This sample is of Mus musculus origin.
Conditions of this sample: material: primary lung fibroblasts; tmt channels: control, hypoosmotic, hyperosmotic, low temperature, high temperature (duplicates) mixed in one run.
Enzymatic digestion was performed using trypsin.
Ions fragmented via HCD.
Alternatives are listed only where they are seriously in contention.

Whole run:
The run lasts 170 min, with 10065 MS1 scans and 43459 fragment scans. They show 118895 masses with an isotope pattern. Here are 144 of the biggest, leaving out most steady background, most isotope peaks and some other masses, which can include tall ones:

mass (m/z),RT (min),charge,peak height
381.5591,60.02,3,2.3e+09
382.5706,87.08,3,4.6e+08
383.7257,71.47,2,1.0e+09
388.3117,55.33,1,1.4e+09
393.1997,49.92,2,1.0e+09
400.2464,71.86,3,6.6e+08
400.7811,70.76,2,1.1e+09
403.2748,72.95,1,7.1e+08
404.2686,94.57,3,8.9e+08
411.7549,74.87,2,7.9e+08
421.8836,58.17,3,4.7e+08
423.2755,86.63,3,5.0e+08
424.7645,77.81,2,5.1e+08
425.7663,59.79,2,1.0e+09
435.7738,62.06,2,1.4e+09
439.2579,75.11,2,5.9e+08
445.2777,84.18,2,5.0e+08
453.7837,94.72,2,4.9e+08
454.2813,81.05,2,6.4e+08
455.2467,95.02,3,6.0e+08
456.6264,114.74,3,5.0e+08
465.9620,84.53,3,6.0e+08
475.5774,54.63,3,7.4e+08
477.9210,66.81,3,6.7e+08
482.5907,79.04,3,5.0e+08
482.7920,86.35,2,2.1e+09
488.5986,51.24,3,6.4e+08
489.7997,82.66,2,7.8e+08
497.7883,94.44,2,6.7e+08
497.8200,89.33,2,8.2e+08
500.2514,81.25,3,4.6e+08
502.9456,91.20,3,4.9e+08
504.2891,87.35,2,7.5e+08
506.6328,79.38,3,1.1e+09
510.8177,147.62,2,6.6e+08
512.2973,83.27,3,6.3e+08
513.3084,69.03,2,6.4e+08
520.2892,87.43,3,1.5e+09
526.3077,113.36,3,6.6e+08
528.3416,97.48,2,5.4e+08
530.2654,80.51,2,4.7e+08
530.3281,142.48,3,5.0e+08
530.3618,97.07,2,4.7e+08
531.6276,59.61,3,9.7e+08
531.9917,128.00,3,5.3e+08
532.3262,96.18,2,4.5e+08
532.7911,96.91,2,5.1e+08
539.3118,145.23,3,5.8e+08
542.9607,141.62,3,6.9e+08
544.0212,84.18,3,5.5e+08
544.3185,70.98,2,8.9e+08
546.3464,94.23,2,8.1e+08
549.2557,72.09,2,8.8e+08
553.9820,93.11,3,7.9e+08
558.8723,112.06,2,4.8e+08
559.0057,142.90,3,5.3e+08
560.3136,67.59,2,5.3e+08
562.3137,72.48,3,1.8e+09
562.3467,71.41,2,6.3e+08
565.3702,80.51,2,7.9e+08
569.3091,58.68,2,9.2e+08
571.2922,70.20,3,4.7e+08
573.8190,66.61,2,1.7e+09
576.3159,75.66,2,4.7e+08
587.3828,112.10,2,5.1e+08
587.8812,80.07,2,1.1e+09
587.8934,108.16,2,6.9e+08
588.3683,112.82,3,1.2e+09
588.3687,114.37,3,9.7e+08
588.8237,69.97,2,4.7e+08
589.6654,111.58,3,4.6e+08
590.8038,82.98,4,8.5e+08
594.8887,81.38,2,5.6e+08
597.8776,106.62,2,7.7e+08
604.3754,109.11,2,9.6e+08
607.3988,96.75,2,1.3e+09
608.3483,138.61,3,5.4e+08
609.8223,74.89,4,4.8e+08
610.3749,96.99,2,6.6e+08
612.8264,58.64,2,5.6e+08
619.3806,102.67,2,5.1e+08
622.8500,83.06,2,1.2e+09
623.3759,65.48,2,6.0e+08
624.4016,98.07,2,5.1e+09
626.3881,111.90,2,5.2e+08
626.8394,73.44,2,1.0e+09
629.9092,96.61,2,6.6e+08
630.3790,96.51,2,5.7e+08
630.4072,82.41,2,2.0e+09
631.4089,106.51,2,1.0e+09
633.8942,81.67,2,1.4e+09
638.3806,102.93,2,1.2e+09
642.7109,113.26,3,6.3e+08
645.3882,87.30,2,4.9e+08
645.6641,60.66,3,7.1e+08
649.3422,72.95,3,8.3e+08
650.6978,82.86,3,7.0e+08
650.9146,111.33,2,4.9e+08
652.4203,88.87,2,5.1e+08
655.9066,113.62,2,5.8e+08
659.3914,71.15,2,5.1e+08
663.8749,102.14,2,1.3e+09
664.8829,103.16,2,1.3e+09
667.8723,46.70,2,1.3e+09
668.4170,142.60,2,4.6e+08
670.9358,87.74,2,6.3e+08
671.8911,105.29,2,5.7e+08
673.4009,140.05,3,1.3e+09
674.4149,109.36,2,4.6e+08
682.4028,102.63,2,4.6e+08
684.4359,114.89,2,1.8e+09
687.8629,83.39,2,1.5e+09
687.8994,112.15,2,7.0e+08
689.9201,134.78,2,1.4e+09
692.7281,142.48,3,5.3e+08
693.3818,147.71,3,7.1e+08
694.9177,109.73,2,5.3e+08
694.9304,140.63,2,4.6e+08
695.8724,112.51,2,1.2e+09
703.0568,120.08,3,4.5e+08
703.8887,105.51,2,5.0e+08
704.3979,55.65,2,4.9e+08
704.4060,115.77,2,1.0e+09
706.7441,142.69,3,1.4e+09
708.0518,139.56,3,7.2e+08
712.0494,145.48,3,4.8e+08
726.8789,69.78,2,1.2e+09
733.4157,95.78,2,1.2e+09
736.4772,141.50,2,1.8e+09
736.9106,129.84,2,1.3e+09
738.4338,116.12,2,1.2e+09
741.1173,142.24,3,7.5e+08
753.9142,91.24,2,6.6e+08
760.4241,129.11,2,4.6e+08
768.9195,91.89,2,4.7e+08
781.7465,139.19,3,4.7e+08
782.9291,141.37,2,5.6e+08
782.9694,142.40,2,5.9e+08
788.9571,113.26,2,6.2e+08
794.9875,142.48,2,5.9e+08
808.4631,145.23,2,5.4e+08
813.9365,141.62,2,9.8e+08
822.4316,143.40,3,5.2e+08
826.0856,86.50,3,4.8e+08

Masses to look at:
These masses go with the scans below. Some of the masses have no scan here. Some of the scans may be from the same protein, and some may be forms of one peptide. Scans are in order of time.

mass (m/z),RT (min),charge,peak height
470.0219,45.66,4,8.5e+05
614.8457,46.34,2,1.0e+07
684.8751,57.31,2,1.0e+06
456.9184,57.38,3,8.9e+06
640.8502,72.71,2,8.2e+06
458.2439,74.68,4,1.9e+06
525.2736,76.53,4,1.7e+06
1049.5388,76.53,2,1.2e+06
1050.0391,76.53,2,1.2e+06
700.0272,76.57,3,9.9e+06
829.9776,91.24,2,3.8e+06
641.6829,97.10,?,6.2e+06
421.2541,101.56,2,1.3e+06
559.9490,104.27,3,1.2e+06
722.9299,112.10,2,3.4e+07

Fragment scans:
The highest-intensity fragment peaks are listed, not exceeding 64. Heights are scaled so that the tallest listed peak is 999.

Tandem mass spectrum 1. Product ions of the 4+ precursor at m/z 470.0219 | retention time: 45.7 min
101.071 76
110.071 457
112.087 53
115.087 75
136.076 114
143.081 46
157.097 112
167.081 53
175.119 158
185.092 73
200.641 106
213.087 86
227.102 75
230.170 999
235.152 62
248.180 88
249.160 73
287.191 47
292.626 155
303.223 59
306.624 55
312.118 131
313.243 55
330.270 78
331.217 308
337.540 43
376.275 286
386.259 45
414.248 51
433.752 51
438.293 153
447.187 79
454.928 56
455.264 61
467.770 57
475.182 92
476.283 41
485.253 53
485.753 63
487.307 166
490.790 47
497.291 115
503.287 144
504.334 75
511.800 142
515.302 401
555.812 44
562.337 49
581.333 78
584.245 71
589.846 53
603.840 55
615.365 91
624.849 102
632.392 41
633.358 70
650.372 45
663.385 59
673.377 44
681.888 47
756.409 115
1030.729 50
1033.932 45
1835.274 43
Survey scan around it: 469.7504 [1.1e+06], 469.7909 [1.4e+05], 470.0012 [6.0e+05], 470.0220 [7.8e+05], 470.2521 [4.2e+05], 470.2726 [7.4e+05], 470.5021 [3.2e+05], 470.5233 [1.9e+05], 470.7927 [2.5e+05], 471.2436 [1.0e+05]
Peak assignments: immonium R-NH3 (112.087), y(1) (175.119), whole tag (230.170), a(1) (303.223), b(1) (331.217), y(4) (414.248), y(14)(3+) (454.928), y(14)(3+)+i (455.264), y(9)-NH3(2+) (467.770), y(9)(2+) (476.283), a(3) (487.307), b(3)-H2O (497.291), y(10)-NH3(2+) (503.287), y(10)(2+) (511.800), b(3) (515.302), y(12)-NH3(2+) (581.333), y(12)(2+) (589.846), y(13)-NH3(2+) (624.849), y(13)(2+) (633.358), y(6)-NH3 (650.372), y(14)-NH3(2+) (673.377), y(14)(2+) (681.888), b(6) (756.409)
Sequence: (+229.16)-TPSPSGVAAGRPRPAAR (secure, 99%)

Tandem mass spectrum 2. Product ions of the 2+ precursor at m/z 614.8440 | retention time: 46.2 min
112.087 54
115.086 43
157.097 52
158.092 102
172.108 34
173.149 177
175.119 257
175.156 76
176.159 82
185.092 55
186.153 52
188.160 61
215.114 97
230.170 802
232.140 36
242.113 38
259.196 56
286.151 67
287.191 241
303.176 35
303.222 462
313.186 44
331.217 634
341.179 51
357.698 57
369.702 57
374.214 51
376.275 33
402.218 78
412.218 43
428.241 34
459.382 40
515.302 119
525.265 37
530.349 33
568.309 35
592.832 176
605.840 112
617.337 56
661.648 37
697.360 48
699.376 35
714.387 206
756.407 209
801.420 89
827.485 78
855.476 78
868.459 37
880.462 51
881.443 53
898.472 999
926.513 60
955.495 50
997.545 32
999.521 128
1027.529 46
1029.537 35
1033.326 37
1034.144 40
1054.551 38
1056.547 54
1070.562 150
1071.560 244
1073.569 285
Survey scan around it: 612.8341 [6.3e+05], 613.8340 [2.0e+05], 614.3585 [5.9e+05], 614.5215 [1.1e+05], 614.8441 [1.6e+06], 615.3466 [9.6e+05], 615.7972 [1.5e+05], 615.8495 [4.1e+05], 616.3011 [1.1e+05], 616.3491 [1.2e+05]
Relative to scan 1, the neutral mass is about 648.39 Da lighter. Shared peaks include scan 1's b(1), b(3), b(6) and y(1). Shifted by that mass, divided by the ion's charge: scan 1's y(14)(2+) to 357.698 (y(8)(2+) here).
Peak assignments: immonium R-NH3 (112.087), GV internal (157.097), y(1)-NH3 (158.092), y(1) (175.119), PS internal (185.092), y(2)-NH3 (215.114), whole tag (230.170), y(2) (232.140), PSG internal (242.113), y(3)-NH3 (286.151), y(3) (303.176), a(1) (303.222), b(1) (331.217), PSGV internal (341.179), y(8)(2+) (357.698), y(4) (374.214), PSGVA internal (412.218), b(3) (515.302), PSPSGV internal (525.265), prec-H2O(2+) (605.840), y(7) (617.337), y(8)-NH3 (697.360), y(8) (714.387), b(6) (756.407), y(9) (801.420), a(7) (827.485), b(7) (855.476), y(10)-H2O (880.462), y(10)-NH3 (881.443), y(10) (898.472), b(8) (926.513), b(9) (997.545)
Sequence: (+229.16)-TPSPSGVAAGR (secure, 99%)

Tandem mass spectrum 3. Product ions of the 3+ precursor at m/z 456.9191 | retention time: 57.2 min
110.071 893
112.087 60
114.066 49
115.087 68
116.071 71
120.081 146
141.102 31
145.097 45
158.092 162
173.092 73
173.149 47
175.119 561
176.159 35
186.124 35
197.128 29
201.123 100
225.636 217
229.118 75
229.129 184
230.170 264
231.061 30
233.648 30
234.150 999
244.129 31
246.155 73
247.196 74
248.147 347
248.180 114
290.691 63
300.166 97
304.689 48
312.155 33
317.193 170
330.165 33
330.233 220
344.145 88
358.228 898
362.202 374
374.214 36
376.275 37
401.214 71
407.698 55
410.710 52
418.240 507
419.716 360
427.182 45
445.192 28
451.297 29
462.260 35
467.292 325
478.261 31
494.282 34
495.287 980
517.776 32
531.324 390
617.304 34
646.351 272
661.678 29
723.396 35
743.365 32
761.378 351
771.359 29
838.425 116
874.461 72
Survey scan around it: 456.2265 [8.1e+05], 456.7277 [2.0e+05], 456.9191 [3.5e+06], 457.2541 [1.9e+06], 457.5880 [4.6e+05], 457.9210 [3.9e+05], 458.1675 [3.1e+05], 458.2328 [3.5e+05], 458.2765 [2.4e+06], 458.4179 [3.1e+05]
Peak assignments: immonium H (110.071), immonium R-NH3 (112.087), TA-CO internal (145.097), y(1)-NH3 (158.092), TA internal (173.092), y(1) (175.119), LD-CO internal (201.123), LD internal (229.118), y(2)-NH3 (229.129), whole tag (230.170), DD internal (231.061), TAA internal (244.129), y(2) (246.155), b(2)(2+) (248.147), y(3)-NH3 (300.166), b(3)(2+) (304.689), DIT-H2O internal (312.155), y(3) (317.193), DIT internal (330.165), a(1) (330.233), LDD internal (344.145), b(1) (358.228), b(4)(2+) (362.202), y(4)-NH3 (401.214), b(5)-H2O(2+) (410.710), y(4) (418.240), b(5)(2+) (419.716), DDIT internal (445.192), a(2) (467.292), b(2)-NH3 (478.261), b(2) (495.287), b(7)-H2O(2+) (517.776), y(5) (531.324), y(6) (646.351), b(4) (723.396), y(7)-H2O (743.365), y(7) (761.378), b(5) (838.425), y(8) (874.461)
Sequence: (+229.16)-QHLDDITAAR (secure, 99%)

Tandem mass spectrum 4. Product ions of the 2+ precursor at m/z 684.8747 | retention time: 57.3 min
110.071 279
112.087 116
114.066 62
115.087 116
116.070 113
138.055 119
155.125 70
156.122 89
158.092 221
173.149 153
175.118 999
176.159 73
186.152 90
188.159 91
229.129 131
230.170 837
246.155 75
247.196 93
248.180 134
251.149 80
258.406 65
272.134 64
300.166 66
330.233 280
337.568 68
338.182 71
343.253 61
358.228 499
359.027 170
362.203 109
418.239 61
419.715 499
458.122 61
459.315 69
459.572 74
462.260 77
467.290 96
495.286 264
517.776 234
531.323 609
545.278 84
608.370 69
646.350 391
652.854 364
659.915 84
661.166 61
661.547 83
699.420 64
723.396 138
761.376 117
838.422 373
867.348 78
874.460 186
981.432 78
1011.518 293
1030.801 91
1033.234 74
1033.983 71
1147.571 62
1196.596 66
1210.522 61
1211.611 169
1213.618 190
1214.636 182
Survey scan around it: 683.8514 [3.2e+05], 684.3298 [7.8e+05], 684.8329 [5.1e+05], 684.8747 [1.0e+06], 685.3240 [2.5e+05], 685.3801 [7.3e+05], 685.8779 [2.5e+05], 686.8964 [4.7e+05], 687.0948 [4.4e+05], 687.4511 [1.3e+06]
Same neutral mass as scan 3, at another charge and at about the same time. Shared peaks include scan 3's b(5)(2+), y(1), y(2), y(4), y(5), y(6), y(7) and y(8).
Peak assignments: immonium H (110.071), immonium R-NH3 (112.087), y(1)-NH3 (158.092), y(1) (175.118), y(2)-NH3 (229.129), whole tag (230.170), y(2) (246.155), HL internal (251.149), y(3)-NH3 (300.166), a(1) (330.233), b(1) (358.228), y(4) (418.239), b(5)(2+) (419.715), a(2) (467.290), b(2) (495.286), b(7)-H2O(2+) (517.776), y(5) (531.323), b(3) (608.370), y(6) (646.350), b(4) (723.396), y(7) (761.376), b(5) (838.422), y(8) (874.460), y(9) (1011.518)
Sequence: (+229.16)-QHLDDITAAR (secure, 99%)

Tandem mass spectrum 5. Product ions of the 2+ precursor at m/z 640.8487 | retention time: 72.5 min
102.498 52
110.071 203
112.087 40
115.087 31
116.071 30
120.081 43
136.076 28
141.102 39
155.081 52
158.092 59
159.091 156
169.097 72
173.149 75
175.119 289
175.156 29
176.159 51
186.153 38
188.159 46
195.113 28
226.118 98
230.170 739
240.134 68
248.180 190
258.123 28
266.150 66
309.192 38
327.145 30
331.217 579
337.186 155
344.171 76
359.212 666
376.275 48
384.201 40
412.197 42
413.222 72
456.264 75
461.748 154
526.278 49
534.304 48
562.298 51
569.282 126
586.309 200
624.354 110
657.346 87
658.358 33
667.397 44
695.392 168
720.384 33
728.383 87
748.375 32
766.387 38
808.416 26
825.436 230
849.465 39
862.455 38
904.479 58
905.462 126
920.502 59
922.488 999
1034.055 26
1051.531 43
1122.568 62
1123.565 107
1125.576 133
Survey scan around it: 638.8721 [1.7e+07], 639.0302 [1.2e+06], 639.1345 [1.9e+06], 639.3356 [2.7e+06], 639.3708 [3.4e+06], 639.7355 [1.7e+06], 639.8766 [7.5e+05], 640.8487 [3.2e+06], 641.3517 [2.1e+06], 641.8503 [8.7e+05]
Peak assignments: immonium R-NH3 (112.087), PA-CO internal (141.102), PG internal (155.081), y(1)-NH3 (158.092), immonium W (159.091), PA internal (169.097), y(1) (175.119), PP internal (195.113), APG internal (226.118), whole tag (230.170), PAA internal (240.134), AW internal (258.123), PPA internal (266.150), a(1) (331.217), PPAA internal (337.186), y(2)-NH3 (344.171), b(1) (359.212), PGAW internal (412.197), y(8)(2+) (413.222), b(2) (456.264), y(9)(2+) (461.748), y(5)-NH3 (569.282), y(5) (586.309), b(4) (624.354), y(6) (657.346), a(5) (667.397), b(5) (695.392), y(7) (728.383), y(8)-NH3 (808.416), y(8) (825.436), b(7) (849.465), y(9)-NH3 (905.462), b(8) (920.502), y(9) (922.488)
Sequence: (+229.16)-EPPAAPGAWR (secure, 99%)

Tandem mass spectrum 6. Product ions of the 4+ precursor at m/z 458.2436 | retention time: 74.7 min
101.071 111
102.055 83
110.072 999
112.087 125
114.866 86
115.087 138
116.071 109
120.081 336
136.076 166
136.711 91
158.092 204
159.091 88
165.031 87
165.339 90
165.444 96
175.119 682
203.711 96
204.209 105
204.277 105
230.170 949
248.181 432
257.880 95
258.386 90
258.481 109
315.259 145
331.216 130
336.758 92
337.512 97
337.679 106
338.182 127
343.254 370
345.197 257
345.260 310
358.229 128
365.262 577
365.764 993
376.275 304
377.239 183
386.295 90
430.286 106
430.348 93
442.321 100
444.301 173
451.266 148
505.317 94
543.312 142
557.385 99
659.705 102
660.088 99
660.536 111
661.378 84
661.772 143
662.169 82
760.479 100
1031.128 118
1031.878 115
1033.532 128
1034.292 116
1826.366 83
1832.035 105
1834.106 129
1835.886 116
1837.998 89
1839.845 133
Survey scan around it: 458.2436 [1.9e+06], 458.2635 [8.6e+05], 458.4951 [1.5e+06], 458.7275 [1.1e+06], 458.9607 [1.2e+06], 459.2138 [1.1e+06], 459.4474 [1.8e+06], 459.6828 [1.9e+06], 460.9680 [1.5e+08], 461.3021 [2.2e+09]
Peak assignments: no ion series assigned
Sequence: no peptide assigned

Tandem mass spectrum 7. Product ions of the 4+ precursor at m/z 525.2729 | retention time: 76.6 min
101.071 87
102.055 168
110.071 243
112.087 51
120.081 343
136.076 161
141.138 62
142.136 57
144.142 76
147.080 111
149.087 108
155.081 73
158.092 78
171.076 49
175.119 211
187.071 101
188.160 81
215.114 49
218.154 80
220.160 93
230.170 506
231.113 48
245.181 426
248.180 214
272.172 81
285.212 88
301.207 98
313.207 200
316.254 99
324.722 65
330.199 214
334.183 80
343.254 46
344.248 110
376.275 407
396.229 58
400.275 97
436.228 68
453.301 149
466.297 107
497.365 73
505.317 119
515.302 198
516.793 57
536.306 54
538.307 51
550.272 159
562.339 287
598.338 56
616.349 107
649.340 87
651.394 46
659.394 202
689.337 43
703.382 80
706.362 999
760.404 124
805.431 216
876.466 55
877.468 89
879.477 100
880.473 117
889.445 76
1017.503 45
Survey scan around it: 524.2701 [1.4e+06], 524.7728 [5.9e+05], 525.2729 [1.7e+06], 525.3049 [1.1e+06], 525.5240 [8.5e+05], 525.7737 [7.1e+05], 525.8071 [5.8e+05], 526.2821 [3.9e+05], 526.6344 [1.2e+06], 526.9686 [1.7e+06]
Peak assignments: immonium Q (101.071), immonium E (102.055), immonium F (120.081), whole tag (230.170), b(1) (301.207), y(4)(2+) (330.199), y(1) (376.275), b(2) (400.275), y(2) (505.317), b(3) (515.302), y(3) (562.339), b(4)-H2O (598.338), b(4) (616.349), y(4) (659.394), b(5) (703.382), b(6) (760.404), b(7) (889.445), b(8) (1017.503)
Sequence: (+229.16)-AVDTSGEQFTSSPGEK(+229.16) (secure, 99%)

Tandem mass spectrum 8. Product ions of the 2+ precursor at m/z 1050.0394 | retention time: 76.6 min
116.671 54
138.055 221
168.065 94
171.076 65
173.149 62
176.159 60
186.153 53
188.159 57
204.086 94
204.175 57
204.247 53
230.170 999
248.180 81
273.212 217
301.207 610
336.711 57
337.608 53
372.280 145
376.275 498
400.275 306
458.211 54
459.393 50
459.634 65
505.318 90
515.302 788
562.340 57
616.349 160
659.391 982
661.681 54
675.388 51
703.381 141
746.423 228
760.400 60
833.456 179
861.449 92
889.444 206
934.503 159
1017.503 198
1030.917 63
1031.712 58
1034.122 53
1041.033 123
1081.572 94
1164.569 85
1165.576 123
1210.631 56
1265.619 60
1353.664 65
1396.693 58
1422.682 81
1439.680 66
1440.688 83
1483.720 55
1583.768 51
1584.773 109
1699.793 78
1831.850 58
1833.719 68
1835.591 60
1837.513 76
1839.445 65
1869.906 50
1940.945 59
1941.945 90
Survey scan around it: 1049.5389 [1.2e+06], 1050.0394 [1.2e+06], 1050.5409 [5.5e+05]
Peak assignments: whole tag (230.170), a(1) (273.212), b(1) (301.207), a(2) (372.280), y(1) (376.275), b(2) (400.275), y(2) (505.318), b(3) (515.302), y(3) (562.340), b(4) (616.349), y(4) (659.391), a(5) (675.388), b(5) (703.381), y(5) (746.423), b(6) (760.400), y(6) (833.456), a(7) (861.449), b(7) (889.444), y(7) (934.503), b(8) (1017.503), prec-NH3(2+) (1041.033), y(8) (1081.572), b(9) (1164.569), b(9)+i (1165.576), b(10) (1265.619), b(12) (1439.680), b(12)+i (1440.688), y(13) (1583.768), y(13)+i (1584.773)
Sequence: (+229.16)-AVDTSGEQFTSSPGEK(+229.16) as its M+1 isotope (secure, 99%)

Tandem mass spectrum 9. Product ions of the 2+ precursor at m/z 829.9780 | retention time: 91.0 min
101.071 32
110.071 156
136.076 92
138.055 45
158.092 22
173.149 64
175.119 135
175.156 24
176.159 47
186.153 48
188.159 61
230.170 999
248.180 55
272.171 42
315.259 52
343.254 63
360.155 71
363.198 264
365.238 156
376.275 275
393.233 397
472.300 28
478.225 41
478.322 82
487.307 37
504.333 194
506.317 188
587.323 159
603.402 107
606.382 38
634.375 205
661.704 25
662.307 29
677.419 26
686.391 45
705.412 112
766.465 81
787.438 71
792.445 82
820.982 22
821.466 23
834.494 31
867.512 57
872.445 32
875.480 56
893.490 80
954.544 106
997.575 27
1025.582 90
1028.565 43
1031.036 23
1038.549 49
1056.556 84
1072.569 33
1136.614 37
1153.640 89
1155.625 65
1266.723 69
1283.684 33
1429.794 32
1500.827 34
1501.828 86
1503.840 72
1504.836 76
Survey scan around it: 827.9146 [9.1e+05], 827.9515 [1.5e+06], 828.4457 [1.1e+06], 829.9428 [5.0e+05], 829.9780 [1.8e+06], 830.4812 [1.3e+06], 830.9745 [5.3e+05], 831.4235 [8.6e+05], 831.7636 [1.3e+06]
Peak assignments: immonium Q (101.071), immonium Y (136.076), whole tag (230.170), a(1) (365.238), y(1) (376.275), b(1) (393.233), a(2) (478.322), y(2)-NH3 (487.307), y(2) (504.333), b(2) (506.317), y(3) (603.402), a(3) (606.382), b(3) (634.375), a(4) (677.419), b(4) (705.412), y(4) (766.465), b(5) (792.445), prec-NH3(2+) (821.466), y(5) (867.512), b(6)-H2O (875.480), b(6) (893.490), y(6) (954.544), y(7) (1025.582), a(7) (1028.565), b(7)-H2O (1038.549), b(7) (1056.556), y(8)-NH3 (1136.614), y(8) (1153.640), b(8) (1155.625), y(9) (1266.723), b(9) (1283.684)
Sequence: (+229.16)-YIQASTYVQK(+229.16) (secure, 99%)

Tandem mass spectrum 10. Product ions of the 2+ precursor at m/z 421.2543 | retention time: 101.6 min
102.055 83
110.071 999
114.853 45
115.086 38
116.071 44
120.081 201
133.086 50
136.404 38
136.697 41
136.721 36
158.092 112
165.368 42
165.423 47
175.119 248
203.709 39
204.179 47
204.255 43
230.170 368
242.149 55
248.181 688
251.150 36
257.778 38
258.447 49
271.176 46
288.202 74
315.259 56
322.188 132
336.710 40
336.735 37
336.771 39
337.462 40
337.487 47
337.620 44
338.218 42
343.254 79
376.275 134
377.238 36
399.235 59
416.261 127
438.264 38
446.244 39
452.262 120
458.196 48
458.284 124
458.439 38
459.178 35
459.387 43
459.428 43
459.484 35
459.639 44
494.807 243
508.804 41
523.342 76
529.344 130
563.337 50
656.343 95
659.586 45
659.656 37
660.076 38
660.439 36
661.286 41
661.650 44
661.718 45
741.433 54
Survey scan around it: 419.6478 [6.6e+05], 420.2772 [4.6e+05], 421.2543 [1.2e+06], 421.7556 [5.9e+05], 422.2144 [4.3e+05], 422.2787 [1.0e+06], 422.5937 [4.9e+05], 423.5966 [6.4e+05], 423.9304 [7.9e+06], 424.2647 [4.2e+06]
Peak assignments: no ion series assigned
Sequence: none found

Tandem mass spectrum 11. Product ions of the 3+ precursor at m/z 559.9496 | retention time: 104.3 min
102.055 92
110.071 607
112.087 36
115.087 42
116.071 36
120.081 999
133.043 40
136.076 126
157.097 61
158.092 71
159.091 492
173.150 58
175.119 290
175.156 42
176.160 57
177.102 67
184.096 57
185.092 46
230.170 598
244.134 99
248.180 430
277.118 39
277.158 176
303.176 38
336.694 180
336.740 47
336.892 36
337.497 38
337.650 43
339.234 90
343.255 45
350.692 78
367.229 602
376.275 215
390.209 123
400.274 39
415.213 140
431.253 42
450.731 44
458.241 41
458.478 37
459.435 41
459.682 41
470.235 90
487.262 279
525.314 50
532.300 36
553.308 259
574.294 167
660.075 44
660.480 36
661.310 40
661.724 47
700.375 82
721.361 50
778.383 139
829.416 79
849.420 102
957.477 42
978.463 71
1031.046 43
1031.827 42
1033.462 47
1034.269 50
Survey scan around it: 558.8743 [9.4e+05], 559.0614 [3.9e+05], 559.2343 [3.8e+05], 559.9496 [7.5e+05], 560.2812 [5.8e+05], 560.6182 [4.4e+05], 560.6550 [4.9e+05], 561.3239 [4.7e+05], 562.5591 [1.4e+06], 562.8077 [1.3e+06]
Peak assignments: immonium H (110.071), immonium R-NH3 (112.087), immonium F (120.081), SP-CO internal (157.097), y(1)-NH3 (158.092), immonium W (159.091), y(1) (175.119), SP internal (185.092), whole tag (230.170), y(5)(2+) (244.134), FQ(+0.98) internal (277.118), b(2)(2+) (277.158), y(3) (303.176), a(1) (339.234), b(3)(2+) (350.692), b(1) (367.229), y(4) (390.209), b(4)(2+) (415.213), b(5)(2+) (450.731), y(5)-NH3 (470.235), y(5) (487.262), a(2) (525.314), b(2) (553.308), y(6) (574.294), b(3) (700.375), y(7) (721.361), y(8) (778.383), b(4) (829.416), y(9) (849.420), b(6) (957.477), y(10) (978.463)
Sequence: (+229.16)-HWFQ(+0.98)AGFSPSGAR (secure, 99%)

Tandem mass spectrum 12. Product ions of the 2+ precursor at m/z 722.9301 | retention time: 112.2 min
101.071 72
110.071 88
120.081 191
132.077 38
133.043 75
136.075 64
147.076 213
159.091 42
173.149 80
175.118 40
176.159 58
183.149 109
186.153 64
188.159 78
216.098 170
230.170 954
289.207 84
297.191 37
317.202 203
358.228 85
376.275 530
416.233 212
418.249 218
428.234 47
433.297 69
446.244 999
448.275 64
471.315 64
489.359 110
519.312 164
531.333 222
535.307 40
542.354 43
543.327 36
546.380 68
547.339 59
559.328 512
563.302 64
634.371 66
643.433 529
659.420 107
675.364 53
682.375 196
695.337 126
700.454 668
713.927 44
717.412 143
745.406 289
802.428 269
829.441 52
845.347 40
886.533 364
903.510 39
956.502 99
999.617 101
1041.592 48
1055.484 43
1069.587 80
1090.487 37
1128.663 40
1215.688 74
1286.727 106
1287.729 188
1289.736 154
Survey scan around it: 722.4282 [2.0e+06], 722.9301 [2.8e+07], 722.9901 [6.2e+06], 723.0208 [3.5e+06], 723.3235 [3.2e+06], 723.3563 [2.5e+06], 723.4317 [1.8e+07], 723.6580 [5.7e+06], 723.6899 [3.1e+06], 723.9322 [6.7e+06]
Peak assignments: immonium W (159.091), whole tag (230.170), a(1) (289.207), b(1) (317.202), y(1) (376.275), a(2) (418.249), b(2)-H2O (428.234), b(2) (446.244), y(2) (489.359), a(3) (531.333), y(3) (546.380), b(3) (559.328), y(4) (643.433), y(5) (700.454), prec-H2O(2+) (713.927), a(4) (717.412), b(4) (745.406), b(5) (802.428), y(6) (886.533), b(7) (956.502), y(7) (999.617), a(8) (1041.592), b(8) (1069.587), y(8) (1128.663)
Sequence: (+229.16)-SEIWGPGLK(+229.16) (secure, 99%)
Likely co-fragmented peptide: (+229.16)-FAAYFQQGDM(+15.99)ESNGK(+229.16) [z=3] - y(2) (433.297), b(2) (448.275), b(3) (519.312), y(3) (547.339), y(4) (634.371), b(4) (682.375), b(5) (829.441)

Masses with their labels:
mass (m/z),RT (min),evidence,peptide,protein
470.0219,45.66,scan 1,(+229.16)-TPSPSGVAAGRPRPAAR,Lox
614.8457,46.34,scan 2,(+229.16)-TPSPSGVAAGR,Lox
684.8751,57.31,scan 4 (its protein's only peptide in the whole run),(+229.16)-QHLDDITAAR,Polr2m (rests on one peptide)
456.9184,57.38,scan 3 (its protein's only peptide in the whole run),(+229.16)-QHLDDITAAR,Polr2m (rests on one peptide)
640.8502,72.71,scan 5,(+229.16)-EPPAAPGAWR,Lox
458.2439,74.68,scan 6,unknown,-
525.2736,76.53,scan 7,(+229.16)-AVDTSGEQFTSSPGEK(+229.16),Poglut2
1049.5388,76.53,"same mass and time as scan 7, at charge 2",(+229.16)-AVDTSGEQFTSSPGEK(+229.16),Poglut2
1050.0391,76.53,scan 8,(+229.16)-AVDTSGEQFTSSPGEK(+229.16) as its M+1 isotope,Poglut2
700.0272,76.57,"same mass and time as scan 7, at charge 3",(+229.16)-AVDTSGEQFTSSPGEK(+229.16),Poglut2
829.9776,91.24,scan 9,(+229.16)-YIQASTYVQK(+229.16),Lox
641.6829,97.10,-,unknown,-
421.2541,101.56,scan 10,unknown,-
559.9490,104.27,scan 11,(+229.16)-HWFQ(+0.98)AGFSPSGAR,Lox
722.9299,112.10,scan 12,(+229.16)-SEIWGPGLK(+229.16),Poglut2

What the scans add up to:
- Scans 1, 2, 5, 9 and 11: 5 peptides of Protein-lysine 6-oxidase (Lox, P28301). These scans cover residues 28-37, 100-129 and 215-224 of its 411 residues.
- Scans 7, 8 and 12: 2 peptides of Protein O-glucosyltransferase 2 (Poglut2, Q9JHP7). These scans cover residues 32-40 and 54-69 of its 502 residues.